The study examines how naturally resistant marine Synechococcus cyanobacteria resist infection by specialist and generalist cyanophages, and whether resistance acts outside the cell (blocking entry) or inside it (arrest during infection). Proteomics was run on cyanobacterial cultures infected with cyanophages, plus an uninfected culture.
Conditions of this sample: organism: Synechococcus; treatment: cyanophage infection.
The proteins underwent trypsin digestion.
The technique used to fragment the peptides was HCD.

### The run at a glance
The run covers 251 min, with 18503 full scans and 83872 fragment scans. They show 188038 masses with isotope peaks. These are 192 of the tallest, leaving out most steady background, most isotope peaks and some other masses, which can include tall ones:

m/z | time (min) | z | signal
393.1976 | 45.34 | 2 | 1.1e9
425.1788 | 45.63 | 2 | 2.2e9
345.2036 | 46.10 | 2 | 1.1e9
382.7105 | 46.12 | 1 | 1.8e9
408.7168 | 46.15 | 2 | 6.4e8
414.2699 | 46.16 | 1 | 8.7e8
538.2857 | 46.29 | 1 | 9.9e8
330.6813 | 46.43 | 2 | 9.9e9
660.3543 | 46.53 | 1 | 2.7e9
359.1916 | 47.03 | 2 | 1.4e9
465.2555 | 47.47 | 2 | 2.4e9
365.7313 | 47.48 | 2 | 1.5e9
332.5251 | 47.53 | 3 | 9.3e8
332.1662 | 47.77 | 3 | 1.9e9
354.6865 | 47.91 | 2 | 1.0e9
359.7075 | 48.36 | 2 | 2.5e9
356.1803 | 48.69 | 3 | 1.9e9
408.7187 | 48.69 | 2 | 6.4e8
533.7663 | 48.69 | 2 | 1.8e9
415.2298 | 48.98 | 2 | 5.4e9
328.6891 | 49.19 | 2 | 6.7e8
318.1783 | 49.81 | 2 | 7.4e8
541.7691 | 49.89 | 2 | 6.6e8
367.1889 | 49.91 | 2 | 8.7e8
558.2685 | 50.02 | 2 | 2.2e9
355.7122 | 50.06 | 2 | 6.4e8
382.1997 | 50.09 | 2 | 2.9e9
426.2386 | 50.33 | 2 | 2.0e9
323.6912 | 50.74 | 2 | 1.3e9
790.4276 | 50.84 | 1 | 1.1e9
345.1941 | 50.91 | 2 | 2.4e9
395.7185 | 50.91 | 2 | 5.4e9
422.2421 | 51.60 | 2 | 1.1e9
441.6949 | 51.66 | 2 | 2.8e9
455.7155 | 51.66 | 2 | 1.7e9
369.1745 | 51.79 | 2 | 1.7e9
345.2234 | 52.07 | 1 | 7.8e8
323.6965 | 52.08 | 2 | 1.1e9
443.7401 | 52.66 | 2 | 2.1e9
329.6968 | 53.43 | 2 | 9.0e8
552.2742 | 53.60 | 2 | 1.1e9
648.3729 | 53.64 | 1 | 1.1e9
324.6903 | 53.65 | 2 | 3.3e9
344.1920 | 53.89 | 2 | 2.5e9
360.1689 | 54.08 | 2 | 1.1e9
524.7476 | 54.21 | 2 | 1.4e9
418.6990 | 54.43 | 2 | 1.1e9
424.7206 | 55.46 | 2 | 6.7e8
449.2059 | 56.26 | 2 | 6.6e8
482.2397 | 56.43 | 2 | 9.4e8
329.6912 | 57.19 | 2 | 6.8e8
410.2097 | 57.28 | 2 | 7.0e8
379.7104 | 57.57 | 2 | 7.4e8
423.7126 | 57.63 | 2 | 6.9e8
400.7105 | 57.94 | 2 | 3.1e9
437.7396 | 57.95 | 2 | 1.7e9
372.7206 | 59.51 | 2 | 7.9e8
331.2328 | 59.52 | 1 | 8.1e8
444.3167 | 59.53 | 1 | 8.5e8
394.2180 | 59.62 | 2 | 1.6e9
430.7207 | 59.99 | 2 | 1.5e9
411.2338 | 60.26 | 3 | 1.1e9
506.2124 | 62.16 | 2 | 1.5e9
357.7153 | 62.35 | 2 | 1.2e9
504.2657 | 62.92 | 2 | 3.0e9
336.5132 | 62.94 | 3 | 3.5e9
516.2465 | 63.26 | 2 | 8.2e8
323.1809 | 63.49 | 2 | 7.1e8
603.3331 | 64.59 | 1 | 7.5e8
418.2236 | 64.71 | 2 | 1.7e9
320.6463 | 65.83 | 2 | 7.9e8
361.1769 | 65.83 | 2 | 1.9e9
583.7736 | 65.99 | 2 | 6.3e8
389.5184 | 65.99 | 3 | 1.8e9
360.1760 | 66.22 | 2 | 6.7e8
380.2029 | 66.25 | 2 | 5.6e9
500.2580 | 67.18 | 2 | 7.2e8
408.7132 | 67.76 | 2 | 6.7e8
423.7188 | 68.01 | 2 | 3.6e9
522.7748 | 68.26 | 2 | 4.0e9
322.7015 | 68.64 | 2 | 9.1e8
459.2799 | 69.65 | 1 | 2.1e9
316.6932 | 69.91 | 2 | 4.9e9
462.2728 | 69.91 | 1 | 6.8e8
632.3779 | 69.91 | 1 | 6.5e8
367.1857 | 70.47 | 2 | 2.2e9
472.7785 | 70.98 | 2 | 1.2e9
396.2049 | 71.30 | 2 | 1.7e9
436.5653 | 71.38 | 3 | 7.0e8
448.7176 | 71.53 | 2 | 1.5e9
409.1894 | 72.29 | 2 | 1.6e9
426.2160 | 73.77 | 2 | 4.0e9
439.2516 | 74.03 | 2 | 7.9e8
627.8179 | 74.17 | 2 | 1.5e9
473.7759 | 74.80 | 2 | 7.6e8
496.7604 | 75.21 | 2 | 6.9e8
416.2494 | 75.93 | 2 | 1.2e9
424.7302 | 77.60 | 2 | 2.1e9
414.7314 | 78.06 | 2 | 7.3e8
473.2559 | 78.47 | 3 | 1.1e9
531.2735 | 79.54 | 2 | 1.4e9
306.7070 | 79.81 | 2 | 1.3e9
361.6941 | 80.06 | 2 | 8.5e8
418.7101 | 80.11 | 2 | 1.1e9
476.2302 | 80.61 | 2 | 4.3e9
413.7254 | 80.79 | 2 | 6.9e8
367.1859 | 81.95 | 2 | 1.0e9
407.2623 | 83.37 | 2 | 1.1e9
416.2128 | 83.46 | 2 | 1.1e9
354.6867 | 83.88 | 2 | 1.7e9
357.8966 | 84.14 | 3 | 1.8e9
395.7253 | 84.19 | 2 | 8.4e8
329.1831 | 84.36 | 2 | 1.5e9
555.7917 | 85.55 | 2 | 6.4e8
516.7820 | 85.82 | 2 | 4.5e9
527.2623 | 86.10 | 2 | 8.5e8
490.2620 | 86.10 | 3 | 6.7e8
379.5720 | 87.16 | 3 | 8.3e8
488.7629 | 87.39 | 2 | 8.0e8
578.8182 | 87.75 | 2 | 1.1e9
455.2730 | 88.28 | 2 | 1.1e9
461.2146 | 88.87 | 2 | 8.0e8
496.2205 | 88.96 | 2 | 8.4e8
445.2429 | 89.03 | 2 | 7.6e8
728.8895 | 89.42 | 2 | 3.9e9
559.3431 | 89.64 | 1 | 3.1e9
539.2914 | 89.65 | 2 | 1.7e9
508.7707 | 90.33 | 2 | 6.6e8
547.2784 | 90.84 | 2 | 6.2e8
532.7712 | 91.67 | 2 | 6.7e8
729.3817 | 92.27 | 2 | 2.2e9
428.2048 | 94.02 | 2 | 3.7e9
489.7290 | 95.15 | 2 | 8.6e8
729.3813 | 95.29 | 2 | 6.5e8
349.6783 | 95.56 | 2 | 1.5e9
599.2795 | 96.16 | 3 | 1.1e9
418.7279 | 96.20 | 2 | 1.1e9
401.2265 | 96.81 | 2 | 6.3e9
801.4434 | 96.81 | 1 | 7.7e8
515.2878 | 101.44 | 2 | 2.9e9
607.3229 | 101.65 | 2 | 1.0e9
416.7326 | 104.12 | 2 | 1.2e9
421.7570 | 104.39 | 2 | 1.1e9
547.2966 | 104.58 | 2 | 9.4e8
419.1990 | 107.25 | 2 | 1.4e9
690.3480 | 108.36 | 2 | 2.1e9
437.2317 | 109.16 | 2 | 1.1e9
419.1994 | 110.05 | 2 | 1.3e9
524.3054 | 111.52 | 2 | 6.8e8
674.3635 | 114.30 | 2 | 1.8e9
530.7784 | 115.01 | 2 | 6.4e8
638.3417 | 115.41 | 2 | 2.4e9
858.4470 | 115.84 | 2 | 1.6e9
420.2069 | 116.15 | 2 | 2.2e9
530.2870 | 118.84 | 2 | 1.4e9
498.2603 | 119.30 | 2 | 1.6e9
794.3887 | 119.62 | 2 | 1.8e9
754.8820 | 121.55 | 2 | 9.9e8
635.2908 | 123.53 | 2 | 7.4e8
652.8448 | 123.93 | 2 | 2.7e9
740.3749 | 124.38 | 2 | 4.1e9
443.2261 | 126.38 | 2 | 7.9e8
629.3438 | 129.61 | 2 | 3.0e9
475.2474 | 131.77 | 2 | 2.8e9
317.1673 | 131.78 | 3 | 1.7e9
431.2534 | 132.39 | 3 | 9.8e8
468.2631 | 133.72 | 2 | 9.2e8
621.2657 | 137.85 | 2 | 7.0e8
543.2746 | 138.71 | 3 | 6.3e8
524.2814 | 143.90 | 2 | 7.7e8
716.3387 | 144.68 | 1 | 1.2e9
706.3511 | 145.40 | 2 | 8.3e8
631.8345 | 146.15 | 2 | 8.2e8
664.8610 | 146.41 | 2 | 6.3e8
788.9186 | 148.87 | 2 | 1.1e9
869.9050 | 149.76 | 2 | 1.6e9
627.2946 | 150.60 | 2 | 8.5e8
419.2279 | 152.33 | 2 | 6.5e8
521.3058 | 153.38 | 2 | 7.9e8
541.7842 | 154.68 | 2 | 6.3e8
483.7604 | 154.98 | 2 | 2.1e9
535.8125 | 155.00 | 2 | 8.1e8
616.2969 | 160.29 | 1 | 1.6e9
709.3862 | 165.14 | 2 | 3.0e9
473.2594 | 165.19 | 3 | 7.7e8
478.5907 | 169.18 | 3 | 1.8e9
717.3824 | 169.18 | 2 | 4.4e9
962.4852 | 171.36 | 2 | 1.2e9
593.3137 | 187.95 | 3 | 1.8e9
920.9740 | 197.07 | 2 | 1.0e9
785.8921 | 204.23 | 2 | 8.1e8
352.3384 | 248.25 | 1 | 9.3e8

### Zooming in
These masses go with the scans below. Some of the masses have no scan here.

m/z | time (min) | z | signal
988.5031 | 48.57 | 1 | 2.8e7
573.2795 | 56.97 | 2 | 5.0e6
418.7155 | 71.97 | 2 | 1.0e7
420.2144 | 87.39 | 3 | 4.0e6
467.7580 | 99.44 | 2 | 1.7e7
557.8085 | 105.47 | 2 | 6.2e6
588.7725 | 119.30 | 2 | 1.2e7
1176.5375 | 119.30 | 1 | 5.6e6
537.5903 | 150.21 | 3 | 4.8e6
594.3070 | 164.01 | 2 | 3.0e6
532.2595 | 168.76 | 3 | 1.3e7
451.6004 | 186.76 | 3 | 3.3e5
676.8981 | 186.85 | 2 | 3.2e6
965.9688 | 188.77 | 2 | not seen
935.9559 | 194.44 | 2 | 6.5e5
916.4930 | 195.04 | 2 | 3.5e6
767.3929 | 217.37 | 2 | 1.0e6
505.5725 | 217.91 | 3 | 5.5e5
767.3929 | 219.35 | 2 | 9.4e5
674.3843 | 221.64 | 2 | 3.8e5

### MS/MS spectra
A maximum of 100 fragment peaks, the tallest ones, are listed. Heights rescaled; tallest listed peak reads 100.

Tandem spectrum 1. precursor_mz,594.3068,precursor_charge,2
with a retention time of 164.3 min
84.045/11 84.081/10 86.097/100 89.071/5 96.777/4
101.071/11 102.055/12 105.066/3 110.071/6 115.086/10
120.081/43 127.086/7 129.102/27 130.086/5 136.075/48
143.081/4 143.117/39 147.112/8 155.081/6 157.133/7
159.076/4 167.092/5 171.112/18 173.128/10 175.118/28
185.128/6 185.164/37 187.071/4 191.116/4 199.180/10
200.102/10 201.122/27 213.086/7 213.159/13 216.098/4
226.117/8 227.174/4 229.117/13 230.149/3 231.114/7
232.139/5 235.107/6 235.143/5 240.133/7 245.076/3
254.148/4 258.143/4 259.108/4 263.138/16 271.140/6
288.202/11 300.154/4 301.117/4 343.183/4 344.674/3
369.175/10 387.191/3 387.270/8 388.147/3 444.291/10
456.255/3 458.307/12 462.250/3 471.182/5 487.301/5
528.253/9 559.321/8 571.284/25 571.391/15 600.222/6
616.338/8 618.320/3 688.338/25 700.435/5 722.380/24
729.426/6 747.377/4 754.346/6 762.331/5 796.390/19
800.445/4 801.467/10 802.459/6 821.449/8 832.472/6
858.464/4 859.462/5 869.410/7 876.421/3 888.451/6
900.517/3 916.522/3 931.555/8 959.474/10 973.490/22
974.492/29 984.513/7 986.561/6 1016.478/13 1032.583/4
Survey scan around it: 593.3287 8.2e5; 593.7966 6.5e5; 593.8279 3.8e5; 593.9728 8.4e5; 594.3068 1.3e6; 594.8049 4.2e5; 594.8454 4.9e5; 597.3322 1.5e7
Annotated peaks:
- 175.12: y1+ +R
- 462.25: y3+ +TW
- 688.34: y5+ +PE
- 344.67: y5++
- 888.45: y7+ +SI
- 229.12: b2+ +DI
- 300.15: b3+ +A
- 387.19: b4+ +S
- 369.18: b4-H2O+
- 201.12: a2+
- 84.05: Imm-E-H2O
- 86.10: Imm-L/I
- 102.06: Imm-E
Hits:
- DIASIPETWR - very likely, 95%
Probably co-isolated: LVDELEQALR, 2+, precursor 593.33. Ions: b2+ 213.16, y2+ 288.20, y4+ 487.30, y5+ 616.34, y6+ 729.43, y7+ 858.46, y8+ 973.49

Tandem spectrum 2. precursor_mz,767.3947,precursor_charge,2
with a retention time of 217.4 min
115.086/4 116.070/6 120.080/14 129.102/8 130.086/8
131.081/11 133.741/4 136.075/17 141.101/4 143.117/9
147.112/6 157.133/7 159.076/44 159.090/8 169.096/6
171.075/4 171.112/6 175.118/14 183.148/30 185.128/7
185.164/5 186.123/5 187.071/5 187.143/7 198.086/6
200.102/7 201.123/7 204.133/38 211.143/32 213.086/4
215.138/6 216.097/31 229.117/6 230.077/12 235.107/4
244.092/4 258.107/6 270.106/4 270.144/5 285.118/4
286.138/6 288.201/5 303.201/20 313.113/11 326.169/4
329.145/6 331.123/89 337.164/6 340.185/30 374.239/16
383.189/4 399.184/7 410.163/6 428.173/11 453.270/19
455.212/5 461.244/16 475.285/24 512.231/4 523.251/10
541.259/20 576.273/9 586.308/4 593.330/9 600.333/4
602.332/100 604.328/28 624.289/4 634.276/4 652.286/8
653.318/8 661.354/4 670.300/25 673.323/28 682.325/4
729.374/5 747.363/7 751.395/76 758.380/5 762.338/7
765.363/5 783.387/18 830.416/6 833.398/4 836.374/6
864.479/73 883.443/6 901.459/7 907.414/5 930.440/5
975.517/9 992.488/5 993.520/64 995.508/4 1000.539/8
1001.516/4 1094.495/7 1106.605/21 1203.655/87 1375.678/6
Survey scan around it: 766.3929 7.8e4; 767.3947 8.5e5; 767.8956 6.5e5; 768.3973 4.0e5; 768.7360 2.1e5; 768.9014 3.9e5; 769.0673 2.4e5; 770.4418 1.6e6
Annotated peaks: none made
Hits: not identified

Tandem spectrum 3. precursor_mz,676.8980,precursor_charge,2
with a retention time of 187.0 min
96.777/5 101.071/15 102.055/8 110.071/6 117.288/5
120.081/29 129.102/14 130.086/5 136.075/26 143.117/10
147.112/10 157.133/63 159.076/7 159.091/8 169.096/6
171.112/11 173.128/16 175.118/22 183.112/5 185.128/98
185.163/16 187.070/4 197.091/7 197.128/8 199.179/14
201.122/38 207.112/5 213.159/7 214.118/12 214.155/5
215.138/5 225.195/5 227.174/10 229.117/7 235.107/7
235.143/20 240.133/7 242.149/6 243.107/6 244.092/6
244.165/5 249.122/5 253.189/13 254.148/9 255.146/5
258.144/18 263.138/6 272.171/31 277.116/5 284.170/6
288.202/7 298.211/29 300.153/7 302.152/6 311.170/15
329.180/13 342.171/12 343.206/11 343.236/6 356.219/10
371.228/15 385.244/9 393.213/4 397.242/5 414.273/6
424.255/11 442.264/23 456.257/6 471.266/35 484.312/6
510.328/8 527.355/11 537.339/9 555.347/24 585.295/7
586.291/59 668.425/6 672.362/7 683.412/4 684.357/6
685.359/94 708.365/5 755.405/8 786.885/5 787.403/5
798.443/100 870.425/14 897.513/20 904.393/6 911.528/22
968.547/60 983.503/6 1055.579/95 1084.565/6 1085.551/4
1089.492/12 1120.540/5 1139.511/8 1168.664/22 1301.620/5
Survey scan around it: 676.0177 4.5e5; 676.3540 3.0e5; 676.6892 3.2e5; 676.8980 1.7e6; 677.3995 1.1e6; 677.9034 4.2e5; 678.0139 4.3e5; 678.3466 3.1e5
Annotated peaks:
- 175.12: y1+ +R
- 272.17: y2+ +P
- 343.21: y3+ +A
- 471.27: y4+ +Q
- 586.29: y5+ +D
- 685.36: y6+ +V
- 798.44: y7+ +L
- 911.53: y8+ +L
- 968.55: y9+ +G
- 1055.58: y10+ +S
- 1168.66: y11+ +L
- 185.13: b2+ +AL
- 298.21: b3+ +L
- 385.24: b4+ +S
- 442.26: b5+ +G
- 555.35: b6+ +L
- 668.43: b7+ +L
- 255.15: y2-NH3+
- 424.26: b5-H2O+
- 537.34: b6-H2O+
- 157.13: a2+
- 527.36: a6+
- 143.12: internal GL-CO
- 169.10: internal AP
- 171.11: internal GL
- 173.13: internal LS-CO
- 183.11: internal LS-H2O
- 185.16: internal LV-CO
- 199.18: internal LL-CO
- 201.12: internal LS
- 213.16: internal LV
- 227.17: internal LL
- 240.13: internal LSG-H2O
- 244.09: internal DQ
- 258.14: internal LSG
- 371.23: internal LLSG
- 101.07: Imm-Q
Hits:
- ALLSGLLVDQAPR - near certain, 99%

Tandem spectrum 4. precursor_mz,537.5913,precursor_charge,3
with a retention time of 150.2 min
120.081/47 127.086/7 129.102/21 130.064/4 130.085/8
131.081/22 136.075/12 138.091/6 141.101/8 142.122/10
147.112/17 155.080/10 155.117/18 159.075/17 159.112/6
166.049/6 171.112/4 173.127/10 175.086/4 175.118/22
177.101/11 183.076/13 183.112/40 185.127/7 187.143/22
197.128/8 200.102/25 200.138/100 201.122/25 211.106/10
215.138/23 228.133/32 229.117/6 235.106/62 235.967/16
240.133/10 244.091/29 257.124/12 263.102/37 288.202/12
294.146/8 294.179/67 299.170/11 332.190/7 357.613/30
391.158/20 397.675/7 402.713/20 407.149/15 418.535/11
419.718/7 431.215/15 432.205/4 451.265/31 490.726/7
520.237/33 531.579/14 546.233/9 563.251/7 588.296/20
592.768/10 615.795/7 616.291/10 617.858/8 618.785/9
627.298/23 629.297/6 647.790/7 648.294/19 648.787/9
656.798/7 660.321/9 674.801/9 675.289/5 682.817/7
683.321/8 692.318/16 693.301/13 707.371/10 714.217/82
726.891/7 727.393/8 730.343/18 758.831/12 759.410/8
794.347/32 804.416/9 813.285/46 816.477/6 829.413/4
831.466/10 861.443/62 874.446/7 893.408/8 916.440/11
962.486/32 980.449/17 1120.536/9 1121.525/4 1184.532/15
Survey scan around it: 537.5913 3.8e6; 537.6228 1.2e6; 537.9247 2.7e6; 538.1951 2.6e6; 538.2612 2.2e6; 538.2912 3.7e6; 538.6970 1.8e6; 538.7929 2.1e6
Annotated peaks:
- 147.11: y1+ +K
- 294.15: y2+ +M(ox)
- 546.23: y4+ +DH
- 693.30: y5+ +F
- 794.35: y6+ +T
- 397.68: y6++
- 893.41: y7+ +V
- 980.45: y8+ +S
- 490.73: y8++
- 1184.53: y10+ +GF
- 592.77: y10++
- 656.80: y11++ +Q
- 692.32: y12++ +A
- 228.13: b2+ +NL
- 299.17: b3+ +A
- 129.10: y1-H2O+
- 130.09: y1-NH3+
- 629.30: y5-CH4SO+
- 675.29: y5-H2O+
- 829.41: y7-CH4SO+
- 1120.54: y10-CH4SO+
- 647.79: y11-H2O++
- 648.29: y11-NH3++
- 660.32: y12-CH4SO++
- 683.32: y12-H2O++
- 211.11: b2-NH3+
- 200.14: a2+
- 531.58: precursor-H2O+++
- 257.12: internal AQG
- 120.08: Imm-F
Hits:
- NLAQGFSVTFDHM(ox)K - near certain, 99%
Probably co-isolated: ITGPFDLAGGK, 2+, precursor 538.29. Ions: b2+ 215.14, y4+ 332.19, y7+ 707.37, y8+ 804.42, y9+ 861.44, y10+ 962.49

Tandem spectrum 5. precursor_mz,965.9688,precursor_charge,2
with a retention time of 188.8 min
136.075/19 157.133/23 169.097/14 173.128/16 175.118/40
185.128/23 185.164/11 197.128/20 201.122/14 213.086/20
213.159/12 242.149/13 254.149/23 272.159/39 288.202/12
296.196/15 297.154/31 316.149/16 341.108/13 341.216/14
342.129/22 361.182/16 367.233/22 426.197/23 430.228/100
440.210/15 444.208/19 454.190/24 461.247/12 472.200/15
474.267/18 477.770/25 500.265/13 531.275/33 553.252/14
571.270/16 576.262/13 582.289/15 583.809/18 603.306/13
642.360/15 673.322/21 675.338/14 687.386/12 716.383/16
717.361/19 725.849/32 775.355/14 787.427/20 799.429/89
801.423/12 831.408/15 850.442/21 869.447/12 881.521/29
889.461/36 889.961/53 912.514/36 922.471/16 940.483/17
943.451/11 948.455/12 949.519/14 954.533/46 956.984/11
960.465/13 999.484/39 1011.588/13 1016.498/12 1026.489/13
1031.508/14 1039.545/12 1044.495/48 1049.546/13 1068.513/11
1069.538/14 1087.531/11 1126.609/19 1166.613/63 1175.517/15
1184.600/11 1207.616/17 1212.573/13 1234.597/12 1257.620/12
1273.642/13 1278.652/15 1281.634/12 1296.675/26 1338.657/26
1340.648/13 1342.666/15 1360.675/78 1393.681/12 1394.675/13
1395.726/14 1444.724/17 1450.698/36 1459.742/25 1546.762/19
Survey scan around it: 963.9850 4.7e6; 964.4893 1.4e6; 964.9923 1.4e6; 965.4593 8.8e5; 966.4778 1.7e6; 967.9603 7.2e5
Annotated peaks:
- 175.12: y1+ +R
- 361.18: y3+ +AD
- 474.27: y4+ +L
- 603.31: y5+ +E
- 799.43: y7+ +PV
- 912.51: y8+ +L
- 1011.59: y9+ +V
- 1126.61: y10+ +D
- 1273.64: y11+ +M(ox)
- 1360.68: y12+ +S
- 1459.74: y13+ +V
- 472.20: b5+
- 571.27: b6+ +V
- 1296.68: y12-CH4SO+
- 1342.67: y12-H2O+
- 341.11: b4-H2O+
- 454.19: b5-H2O+
- 1068.51: b11-CH4SO+
- 1393.68: b14-CH4SO+
- 444.21: a5+
- 1394.68: b14-CH4SO+ isotope
Hits:
- EGDGLVSM(ox)DVLPVELADR - near certain, 99%

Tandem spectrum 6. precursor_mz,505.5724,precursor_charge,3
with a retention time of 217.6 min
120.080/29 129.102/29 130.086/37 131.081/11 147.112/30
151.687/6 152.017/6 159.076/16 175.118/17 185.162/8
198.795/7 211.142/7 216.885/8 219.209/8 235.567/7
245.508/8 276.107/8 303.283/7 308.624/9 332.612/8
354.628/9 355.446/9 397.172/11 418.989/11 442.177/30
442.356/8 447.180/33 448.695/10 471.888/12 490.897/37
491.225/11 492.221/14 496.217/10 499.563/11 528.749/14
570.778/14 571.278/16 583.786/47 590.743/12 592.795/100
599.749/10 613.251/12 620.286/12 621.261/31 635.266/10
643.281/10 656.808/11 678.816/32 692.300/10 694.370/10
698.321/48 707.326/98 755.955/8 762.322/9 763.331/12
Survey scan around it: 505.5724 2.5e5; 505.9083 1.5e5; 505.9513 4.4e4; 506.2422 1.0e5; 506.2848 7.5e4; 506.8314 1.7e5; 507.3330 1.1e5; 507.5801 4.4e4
Annotated peaks:
- 147.11: y1+ +K
- 694.37: y6+
- 592.80: y10++
- 678.82: y12++ +GD
- 707.33: y13++ +G
- 471.89: y13+++
- 159.08: b2+ +TG
- 129.10: y1-H2O+
- 130.09: y1-NH3+
- 583.79: y10-H2O++
- 698.32: y13-H2O++
- 131.08: a2+
- 499.56: precursor-H2O+++
- 211.14: internal PL
- 120.08: Imm-F
Hits:
- TGGDPLELFETAVK, carrying a calcium ion in place of two protons (+37.947 Da) at an undetermined site - toss-up, 40%

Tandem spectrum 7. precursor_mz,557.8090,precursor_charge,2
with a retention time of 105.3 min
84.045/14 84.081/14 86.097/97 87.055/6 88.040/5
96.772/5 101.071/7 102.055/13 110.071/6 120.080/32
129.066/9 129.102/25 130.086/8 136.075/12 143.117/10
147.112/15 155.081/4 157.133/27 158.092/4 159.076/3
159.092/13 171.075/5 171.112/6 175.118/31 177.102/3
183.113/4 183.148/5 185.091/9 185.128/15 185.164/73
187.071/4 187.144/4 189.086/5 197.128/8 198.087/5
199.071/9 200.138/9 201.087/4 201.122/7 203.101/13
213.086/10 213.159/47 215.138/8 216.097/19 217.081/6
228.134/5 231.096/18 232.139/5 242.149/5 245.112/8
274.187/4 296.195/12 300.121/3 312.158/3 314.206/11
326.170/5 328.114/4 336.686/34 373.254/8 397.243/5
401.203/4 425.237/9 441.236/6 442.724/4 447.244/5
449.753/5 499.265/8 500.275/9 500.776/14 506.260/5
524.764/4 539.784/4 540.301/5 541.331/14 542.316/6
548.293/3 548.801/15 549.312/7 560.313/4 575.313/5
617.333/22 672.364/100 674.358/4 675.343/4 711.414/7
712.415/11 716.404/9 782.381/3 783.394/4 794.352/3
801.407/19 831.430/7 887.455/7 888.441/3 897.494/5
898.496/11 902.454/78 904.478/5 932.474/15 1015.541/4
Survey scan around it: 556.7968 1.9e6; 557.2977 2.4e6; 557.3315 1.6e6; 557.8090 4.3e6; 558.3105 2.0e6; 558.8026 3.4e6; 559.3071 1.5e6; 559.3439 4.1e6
Annotated peaks:
- 175.12: y1+ +R
- 274.19: y2+ +V
- 373.25: y3+ +V
- 575.31: y5+ +SD
- 672.36: y6+ +P
- 336.69: y6++
- 801.41: y7+ +E
- 401.20: y7++
- 902.45: y8+ +T
- 1015.54: y9+ +L
- 213.16: b2+ +VL
- 314.21: b3+ +T
- 540.30: b5+ +EP
- 158.09: y1-NH3+
- 783.39: y7-H2O+
- 442.72: y8-H2O++
- 499.27: y9-H2O++
- 296.20: b3-H2O+
- 425.24: b4-H2O+
- 185.16: a2+
- 548.80: precursor-H2O++
- 185.09: internal PS
- 187.14: internal LT-CO
- 197.13: internal LT-H2O
- 203.10: internal TE-CO
- 213.09: internal TE-H2O
- 215.14: internal LT
- 231.10: internal TE
- 84.05: Imm-E-H2O
- 86.10: Imm-L/I
- 88.04: Imm-D
- 102.06: Imm-E
Hits:
- VLTEPSDVVR - near certain, 99%

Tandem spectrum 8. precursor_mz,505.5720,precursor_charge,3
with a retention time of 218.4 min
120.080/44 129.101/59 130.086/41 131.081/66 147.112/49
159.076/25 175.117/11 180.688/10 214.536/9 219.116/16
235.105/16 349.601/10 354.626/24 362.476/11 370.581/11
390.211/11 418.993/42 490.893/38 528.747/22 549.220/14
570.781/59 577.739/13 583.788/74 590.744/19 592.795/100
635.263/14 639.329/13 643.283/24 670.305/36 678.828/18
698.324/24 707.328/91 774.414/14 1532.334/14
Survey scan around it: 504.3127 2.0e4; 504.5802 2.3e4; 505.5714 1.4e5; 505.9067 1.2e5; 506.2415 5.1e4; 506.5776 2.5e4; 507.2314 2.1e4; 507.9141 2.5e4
Annotated peaks:
- 147.11: y1+ +K
- 592.80: y10++
- 707.33: y13++ +GGD
- 159.08: b2+ +TG
- 670.31: b7+
- 129.10: y1-H2O+
- 130.09: y1-NH3+
- 583.79: y10-H2O++
- 698.32: y13-H2O++
- 131.08: a2+
- 120.08: Imm-F
Hits:
- TGGDPLELFETAVK with a calcium ion in place of two protons (+37.947 Da); the site is not settled - toss-up, 40%

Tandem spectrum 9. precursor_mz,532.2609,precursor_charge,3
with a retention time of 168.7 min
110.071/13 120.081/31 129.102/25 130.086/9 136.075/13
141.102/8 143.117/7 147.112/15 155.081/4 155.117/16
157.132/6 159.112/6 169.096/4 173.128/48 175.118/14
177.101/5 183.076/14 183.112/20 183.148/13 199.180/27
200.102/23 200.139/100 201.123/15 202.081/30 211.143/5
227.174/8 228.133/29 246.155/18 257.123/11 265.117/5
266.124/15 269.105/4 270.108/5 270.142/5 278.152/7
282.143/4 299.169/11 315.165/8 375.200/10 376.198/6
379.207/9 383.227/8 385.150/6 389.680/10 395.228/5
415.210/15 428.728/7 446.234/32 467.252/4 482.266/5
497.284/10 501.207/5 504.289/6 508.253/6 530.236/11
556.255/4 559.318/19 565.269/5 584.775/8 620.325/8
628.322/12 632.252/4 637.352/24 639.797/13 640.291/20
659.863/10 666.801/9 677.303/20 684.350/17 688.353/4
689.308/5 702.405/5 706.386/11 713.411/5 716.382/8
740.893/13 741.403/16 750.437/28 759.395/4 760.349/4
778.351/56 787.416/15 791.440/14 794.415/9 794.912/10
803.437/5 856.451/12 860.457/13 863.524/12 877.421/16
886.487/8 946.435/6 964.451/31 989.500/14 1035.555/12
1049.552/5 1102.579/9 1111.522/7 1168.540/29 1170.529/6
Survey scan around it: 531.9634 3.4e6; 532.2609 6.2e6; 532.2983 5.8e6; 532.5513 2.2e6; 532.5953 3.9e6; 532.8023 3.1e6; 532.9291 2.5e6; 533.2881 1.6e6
Against scan 4, this peptide measures about 15.99 Da lighter. Recurring here: that scan's b2+, b3+ and y1+. Moved by the same mass, divided by the ion's charge: that scan's y2+ to 278.15, y4+ to 530.24, y5+ to 677.30, y6+ to 778.35, y6++ to 389.68.
Annotated peaks:
- 147.11: y1+ +K
- 278.15: y2+ +M
- 415.21: y3+ +H
- 530.24: y4+ +D
- 677.30: y5+ +F
- 778.35: y6+ +T
- 389.68: y6++
- 877.42: y7+ +V
- 964.45: y8+ +S
- 1111.52: y9+ +F
- 1168.54: y10+ +G
- 584.78: y10++
- 228.13: b2+ +NL
- 299.17: b3+ +A
- 129.10: y1-H2O+
- 130.09: y1-NH3+
- 760.35: y6-H2O+
- 946.44: y8-H2O+
- 639.80: y11-H2O++
- 640.29: y11-NH3++
- 282.14: b3-NH3+
- 200.14: a2+
- 257.12: internal AQG
- 501.21: internal TFDH
- 110.07: Imm-H
- 120.08: Imm-F
Hits:
- NLAQGFSVTFDHMK - near certain, 99%

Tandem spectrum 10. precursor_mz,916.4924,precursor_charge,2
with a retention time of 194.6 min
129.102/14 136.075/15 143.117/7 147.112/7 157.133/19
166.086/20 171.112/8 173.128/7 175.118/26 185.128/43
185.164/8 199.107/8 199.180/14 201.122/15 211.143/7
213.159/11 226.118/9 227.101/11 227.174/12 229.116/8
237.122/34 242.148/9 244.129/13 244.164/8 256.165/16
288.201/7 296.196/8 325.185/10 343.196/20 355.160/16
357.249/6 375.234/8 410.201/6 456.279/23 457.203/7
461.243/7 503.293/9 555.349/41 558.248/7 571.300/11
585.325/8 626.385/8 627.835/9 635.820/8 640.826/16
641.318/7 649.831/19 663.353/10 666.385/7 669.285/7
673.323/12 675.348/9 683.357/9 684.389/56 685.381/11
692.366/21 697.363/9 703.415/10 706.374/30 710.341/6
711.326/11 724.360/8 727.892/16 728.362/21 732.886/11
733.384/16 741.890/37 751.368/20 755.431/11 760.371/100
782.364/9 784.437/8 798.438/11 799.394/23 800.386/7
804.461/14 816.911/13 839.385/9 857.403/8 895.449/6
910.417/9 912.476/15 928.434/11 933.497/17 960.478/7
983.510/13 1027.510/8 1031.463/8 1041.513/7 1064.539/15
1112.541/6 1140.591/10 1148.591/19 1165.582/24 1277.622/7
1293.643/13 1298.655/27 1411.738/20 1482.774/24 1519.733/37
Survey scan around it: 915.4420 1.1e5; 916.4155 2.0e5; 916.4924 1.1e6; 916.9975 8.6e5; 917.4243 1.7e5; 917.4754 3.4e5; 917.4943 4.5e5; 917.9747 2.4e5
Annotated peaks:
- 166.09: y1+ +F
- 237.12: y2+ +A
- 1148.59: y12+
- 1277.62: y13+ +E
- 244.13: b2+ +DK
- 343.20: b3+ +V
- 456.28: b4+ +I
- 555.35: b5+ +V
- 684.39: b6+ +E
- 1140.59: b11+
- 1298.66: b13+ +TG
- 649.83: b13++
- 1411.74: b14+ +I
- 706.37: b14++
- 1482.77: b15+ +A
- 741.89: b15++
- 798.44: b16++ +L
- 226.12: b2-H2O+
- 227.10: b2-NH3+
- 325.19: b3-H2O+
- 666.39: b6-H2O+
- 640.83: b13-H2O++
- 641.32: b13-NH3++
- 697.36: b14-H2O++
- 732.89: b15-H2O++
- 733.38: b15-NH3++
- 242.15: internal GIA
- 256.17: internal ALA
- 457.20: internal PTSGN
- 558.25: internal PTSGNT
Hits:
- DKVIVEPTSGNTGIALAF - near certain, 99%

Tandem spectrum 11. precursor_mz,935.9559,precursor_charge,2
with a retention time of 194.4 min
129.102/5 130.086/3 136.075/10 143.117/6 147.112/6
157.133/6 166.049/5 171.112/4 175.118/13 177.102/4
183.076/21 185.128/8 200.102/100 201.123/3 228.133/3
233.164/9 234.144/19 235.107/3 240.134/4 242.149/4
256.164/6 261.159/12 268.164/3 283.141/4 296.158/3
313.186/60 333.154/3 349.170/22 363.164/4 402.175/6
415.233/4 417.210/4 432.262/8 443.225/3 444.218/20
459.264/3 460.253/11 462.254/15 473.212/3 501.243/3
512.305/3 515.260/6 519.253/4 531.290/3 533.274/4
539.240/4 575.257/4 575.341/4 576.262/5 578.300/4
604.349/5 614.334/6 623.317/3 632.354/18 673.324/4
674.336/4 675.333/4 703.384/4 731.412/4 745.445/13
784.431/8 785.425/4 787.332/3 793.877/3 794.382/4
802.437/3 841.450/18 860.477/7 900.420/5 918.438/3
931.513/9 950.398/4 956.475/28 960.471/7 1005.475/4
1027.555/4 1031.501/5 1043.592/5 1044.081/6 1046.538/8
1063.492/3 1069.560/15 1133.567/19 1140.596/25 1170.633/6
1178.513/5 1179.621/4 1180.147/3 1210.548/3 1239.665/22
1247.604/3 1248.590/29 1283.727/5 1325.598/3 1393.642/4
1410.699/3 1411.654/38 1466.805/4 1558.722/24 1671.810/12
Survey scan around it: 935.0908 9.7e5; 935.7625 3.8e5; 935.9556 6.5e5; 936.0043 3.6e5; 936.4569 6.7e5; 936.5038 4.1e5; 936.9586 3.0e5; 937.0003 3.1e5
Annotated peaks:
- 147.11: y1+ +K
- 234.14: y2+ +S
- 349.17: y3+ +N(deam)
- 462.25: y4+ +L
- 575.34: y5+ +L
- 632.35: y6+ +G
- 745.45: y7+ +L
- 860.48: y8+ +D
- 931.51: y9+ +A
- 1046.54: y10+ +D
- 1133.57: y11+ +S
- 1248.59: y12+ +D
- 1411.65: y13+ +Y
- 1558.72: y14+ +F
- 1671.81: y15+ +L
- 200.10: b2+ +AQ
- 313.19: b3+ +L
- 460.25: b4+ +F
- 623.32: b5+ +Y
- 129.10: y1-H2O+
- 130.09: y1-NH3+
- 515.26: y10-NH3++
- 1393.64: y13-H2O+
- 183.08: b2-NH3+
- 296.16: b3-NH3+
- 443.23: b4-NH3+
- 432.26: a4+
- 143.12: internal LG-CO
- 171.11: internal LG
- 233.16: internal LF-CO
- 242.15: internal QL
- 261.16: internal LF
- 136.08: Imm-Y
Hits:
- AQLFYDSDADLGLLN(deam)SK - near certain, 99%

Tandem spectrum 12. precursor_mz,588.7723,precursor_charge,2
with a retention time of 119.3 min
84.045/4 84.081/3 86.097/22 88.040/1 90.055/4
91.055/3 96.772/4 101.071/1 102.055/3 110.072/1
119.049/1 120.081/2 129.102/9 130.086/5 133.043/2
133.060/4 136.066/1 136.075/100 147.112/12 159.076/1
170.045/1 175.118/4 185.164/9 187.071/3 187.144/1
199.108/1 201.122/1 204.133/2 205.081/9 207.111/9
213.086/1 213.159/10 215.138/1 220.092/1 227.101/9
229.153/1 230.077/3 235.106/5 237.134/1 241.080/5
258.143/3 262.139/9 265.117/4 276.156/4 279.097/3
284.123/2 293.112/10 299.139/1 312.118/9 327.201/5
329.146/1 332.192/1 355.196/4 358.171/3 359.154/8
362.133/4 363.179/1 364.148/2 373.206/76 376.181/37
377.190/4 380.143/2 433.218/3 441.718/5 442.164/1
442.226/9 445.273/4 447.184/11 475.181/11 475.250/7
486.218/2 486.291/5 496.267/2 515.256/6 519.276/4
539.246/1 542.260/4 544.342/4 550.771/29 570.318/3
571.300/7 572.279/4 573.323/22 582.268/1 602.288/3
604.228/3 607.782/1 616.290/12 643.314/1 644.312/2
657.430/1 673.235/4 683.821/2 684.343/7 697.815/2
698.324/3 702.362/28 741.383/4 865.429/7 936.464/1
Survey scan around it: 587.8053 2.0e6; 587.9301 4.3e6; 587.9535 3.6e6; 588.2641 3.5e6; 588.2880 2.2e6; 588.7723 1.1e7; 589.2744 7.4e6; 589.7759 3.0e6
Annotated peaks:
- 147.11: y1+ +K
- 276.16: y2+ +E
- 373.21: y3+ +P
- 486.29: y4+ +I
- 573.32: y5+ +S
- 702.36: y6+ +E
- 865.43: y7+ +Y
- 433.22: y7++
- 936.46: y8+ +A
- 241.08: b2+ +(pyro)-QE
- 312.12: b3+ +A
- 475.18: b4+ +Y
- 604.23: b5+ +E
- 129.10: y1-H2O+
- 130.09: y1-NH3+
- 258.14: y2-H2O+
- 355.20: y3-H2O+
- 84.05: a1+
- 213.09: a2+
- 284.12: a3+
- 447.18: a4+
- 199.11: internal PE-CO
- 201.12: internal SI
- 207.11: internal AY-CO
- 227.10: internal PE
- 235.11: internal AY
- 265.12: internal YE-CO
- 293.11: internal YE
- 362.13: internal YES-H2O
- 364.15: internal EAY
- 380.14: internal YES
- 84.08: Imm-K-NH3
- 86.10: Imm-L/I
- 101.07: Imm-Q
- 102.06: Imm-E
- 136.08: Imm-Y
Hits:
- (pyro)-QEAYESIPEK - near certain, 99%

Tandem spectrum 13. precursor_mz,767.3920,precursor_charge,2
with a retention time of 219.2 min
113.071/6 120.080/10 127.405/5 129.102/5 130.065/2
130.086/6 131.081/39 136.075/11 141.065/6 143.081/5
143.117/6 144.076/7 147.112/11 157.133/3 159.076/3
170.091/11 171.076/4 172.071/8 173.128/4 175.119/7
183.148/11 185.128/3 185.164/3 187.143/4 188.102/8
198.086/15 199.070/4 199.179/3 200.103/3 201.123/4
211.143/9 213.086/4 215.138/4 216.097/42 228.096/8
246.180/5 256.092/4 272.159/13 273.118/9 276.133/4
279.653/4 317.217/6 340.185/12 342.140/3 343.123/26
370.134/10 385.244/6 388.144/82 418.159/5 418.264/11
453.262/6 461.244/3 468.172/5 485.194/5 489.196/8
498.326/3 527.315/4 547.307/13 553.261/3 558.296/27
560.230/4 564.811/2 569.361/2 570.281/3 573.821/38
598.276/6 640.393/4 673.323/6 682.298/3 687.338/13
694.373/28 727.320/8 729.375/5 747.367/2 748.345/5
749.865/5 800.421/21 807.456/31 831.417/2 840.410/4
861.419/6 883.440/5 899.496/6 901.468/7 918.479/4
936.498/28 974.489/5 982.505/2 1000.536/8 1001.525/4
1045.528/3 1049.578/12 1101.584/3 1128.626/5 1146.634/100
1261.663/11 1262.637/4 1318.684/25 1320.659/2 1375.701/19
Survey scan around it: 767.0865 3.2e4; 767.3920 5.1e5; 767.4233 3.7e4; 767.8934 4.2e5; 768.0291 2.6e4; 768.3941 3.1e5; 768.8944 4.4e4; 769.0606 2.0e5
Annotated peaks:
- 147.11: y1+ +K
- 246.18: y2+ +V
- 317.22: y3+ +A
- 418.26: y4+ +T
- 547.31: y5+ +E
- 694.37: y6+ +F
- 807.46: y7+ +L
- 936.50: y8+ +E
- 1049.58: y9+ +L
- 1146.63: y10+ +P
- 573.82: y10++
- 1261.66: y11+ +D
- 1318.68: y12+ +G
- 1375.70: y13+ +G
- 159.08: b1+ +(cam)-T
- 216.10: b2+ +G
- 273.12: b3+ +G
- 388.14: b4+ +D
- 485.19: b5+ +P
- 598.28: b6+ +L
- 727.32: b7+ +E
- 840.41: b8+ +L
- 129.10: y1-H2O+
- 130.09: y1-NH3+
- 918.48: y8-H2O+
- 1128.63: y10-H2O+
- 564.81: y10-H2O++
- 198.09: b2-H2O+
- 370.13: b4-H2O+
- 131.08: a1+
- 188.10: a2+
- 570.28: a6+
- 183.15: internal PL-CO
- 211.14: internal PL
- 213.09: internal DP
- 272.16: internal TAV
- 340.19: internal PLE
- 729.38: internal PLELFE
- 120.08: Imm-F
Hits:
- (cam)-TGGDPLELFETAVK - very likely, 85%

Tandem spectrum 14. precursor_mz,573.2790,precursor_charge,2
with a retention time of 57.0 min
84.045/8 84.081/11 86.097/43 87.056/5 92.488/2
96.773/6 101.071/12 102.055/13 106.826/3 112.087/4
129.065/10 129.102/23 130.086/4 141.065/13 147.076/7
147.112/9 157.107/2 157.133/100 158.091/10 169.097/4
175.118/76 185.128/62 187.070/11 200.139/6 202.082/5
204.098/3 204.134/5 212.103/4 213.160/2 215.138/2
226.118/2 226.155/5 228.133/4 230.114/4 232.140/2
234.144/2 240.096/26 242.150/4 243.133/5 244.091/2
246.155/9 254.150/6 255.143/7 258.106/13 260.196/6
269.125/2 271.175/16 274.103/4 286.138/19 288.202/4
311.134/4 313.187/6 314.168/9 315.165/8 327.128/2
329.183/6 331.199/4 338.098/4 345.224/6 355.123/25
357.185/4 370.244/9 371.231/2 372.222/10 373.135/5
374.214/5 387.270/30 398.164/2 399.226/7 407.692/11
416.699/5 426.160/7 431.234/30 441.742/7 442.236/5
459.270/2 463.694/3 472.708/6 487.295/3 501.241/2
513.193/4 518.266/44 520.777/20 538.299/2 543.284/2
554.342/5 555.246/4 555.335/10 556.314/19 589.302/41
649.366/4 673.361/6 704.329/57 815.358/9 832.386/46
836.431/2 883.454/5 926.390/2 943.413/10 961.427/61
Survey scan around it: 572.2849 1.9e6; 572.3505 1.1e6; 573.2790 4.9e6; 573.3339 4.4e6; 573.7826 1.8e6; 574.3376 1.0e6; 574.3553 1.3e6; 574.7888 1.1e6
Annotated peaks:
- 175.12: y1+ +R
- 246.16: y2+ +A
- 374.21: y3+ +Q
- 431.23: y4+ +G
- 518.27: y5+ +S
- 589.30: y6+ +A
- 704.33: y7+ +D
- 832.39: y8+ +Q
- 416.70: y8++
- 961.43: y9+ +E
- 185.13: b2+ +AI
- 314.17: b3+ +E
- 157.11: y1-H2O+
- 158.09: y1-NH3+
- 357.19: y3-NH3+
- 501.24: y5-NH3+
- 815.36: y8-NH3+
- 407.69: y8-H2O++
- 943.41: y9-H2O+
- 472.71: y9-NH3++
- 157.13: a2+
- 187.07: internal DA
- 215.14: internal IE-CO
- 230.11: internal EQ-CO
- 240.10: internal EQ-H2O
- 243.13: internal IE
- 244.09: internal QD
- 258.11: internal EQ
- 274.10: internal DAS
- 355.12: internal EQD-H2O
- 373.14: internal EQD
- 84.05: Imm-E-H2O
- 86.10: Imm-L/I
- 101.07: Imm-Q
- 102.06: Imm-E
- 112.09: Imm-R-NH3
Hits:
- AIEQDASGQAR - near certain, 99%

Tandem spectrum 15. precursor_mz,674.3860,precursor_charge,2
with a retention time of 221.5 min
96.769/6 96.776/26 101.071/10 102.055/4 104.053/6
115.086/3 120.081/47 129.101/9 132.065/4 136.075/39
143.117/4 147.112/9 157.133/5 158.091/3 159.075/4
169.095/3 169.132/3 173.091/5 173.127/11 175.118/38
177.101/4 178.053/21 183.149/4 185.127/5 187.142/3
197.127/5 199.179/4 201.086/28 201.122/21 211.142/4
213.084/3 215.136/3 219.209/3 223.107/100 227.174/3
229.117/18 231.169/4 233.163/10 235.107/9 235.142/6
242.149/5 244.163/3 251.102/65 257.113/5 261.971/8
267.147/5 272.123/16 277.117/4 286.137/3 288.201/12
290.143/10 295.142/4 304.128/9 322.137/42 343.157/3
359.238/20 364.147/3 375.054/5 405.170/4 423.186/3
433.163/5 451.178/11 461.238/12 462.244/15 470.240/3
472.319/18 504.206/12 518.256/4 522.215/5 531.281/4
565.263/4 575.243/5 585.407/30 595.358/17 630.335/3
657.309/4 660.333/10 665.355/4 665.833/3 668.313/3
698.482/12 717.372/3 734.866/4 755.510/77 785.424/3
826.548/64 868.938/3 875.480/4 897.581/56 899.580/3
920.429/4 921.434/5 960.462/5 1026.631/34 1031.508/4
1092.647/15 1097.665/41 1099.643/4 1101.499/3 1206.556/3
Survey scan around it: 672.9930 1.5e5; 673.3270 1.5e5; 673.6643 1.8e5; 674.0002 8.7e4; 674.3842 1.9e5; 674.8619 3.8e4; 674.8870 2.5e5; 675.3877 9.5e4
Annotated peaks:
- 175.12: y1+ +R
- 288.20: y2+ +L
- 359.24: y3+ +A
- 472.32: y4+ +L
- 585.41: y5+ +L
- 698.48: y6+ +L
- 755.51: y7+ +G
- 826.55: y8+ +A
- 897.58: y9+ +A
- 1026.63: y10+ +E
- 1097.67: y11+ +A
- 251.10: b2+ +SY
- 322.14: b3+ +A
- 451.18: b4+ +E
- 522.22: b5+ +A
- 158.09: y1-NH3+
- 304.13: b3-H2O+
- 433.16: b4-H2O+
- 504.21: b5-H2O+
- 575.24: b6-H2O+
- 223.11: a2+
- 423.19: a4+
- 157.13: internal LA-CO
- 173.09: internal AE-CO
- 185.13: internal LA
- 199.18: internal LL-CO
- 201.09: internal AE
- 227.17: internal LL
- 235.11: internal YA
- 242.15: internal AGL
- 272.12: internal AEA
- 343.16: internal AEAA
- 364.15: internal YAE
- 102.06: Imm-E
- 136.08: Imm-Y
Hits:
- SYAEAAGLLLALR - near certain, 99%

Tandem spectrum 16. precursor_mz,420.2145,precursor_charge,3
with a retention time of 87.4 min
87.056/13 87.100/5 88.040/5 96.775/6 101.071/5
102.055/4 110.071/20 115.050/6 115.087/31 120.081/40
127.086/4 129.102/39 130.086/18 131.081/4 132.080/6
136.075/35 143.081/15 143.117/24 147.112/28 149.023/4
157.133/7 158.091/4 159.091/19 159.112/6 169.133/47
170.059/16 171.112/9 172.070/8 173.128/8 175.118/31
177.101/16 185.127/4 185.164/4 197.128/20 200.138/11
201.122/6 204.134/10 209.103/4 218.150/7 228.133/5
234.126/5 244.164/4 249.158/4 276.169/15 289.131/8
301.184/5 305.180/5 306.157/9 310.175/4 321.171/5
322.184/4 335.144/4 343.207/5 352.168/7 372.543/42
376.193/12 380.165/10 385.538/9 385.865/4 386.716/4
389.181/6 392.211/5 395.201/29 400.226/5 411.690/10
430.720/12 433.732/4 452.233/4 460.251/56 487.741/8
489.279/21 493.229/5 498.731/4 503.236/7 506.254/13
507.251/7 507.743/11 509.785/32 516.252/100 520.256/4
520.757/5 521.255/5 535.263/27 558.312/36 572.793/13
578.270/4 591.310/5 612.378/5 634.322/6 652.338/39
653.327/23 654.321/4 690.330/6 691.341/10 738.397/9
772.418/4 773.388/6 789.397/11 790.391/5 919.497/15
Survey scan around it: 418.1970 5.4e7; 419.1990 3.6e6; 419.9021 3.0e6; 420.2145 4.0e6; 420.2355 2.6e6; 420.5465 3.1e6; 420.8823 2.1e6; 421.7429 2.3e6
Annotated peaks:
- 175.12: y1+ +R
- 376.19: y3+ +SN
- 489.28: y4+ +L
- 652.34: y5+ +Y
- 789.40: y6+ +H
- 395.20: y6++
- 430.72: y7++ +A
- 487.74: y8++ +N
- 516.25: y9++ +G
- 572.79: y10++ +L
- 115.05: b2+ +GG
- 228.13: b3+ +L
- 158.09: y1-NH3+
- 634.32: y5-H2O+
- 507.25: y9-H2O++
- 507.74: y9-NH3++
- 87.06: a2+
- 200.14: a3+
- 380.17: internal GNAH
- 110.07: Imm-H
- 136.08: Imm-Y
Hits:
- GGLGNAHYLSNR - near certain, 99%

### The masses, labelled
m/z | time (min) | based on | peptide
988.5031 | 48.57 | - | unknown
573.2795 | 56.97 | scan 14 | AIEQDASGQAR
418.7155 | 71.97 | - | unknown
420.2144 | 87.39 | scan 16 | GGLGNAHYLSNR
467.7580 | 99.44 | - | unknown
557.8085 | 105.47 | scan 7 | VLTEPSDVVR
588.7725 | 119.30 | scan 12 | (pyro)-QEAYESIPEK
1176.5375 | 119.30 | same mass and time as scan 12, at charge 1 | (pyro)-QEAYESIPEK
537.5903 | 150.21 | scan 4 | NLAQGFSVTFDHM(ox)K
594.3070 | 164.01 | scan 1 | DIASIPETWR
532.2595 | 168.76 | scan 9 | NLAQGFSVTFDHMK
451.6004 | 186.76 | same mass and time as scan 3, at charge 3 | ALLSGLLVDQAPR
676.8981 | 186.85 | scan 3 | ALLSGLLVDQAPR
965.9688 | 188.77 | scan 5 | EGDGLVSM(ox)DVLPVELADR
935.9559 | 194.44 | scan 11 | AQLFYDSDADLGLLN(deam)SK
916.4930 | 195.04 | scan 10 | DKVIVEPTSGNTGIALAF
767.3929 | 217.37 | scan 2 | unknown
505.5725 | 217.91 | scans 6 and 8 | TGGDPLELFETAVK + a calcium ion in place of two protons (+37.947 Da) (site open) (only a guess)
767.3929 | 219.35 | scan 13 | (cam)-TGGDPLELFETAVK
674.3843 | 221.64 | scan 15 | SYAEAAGLLLALR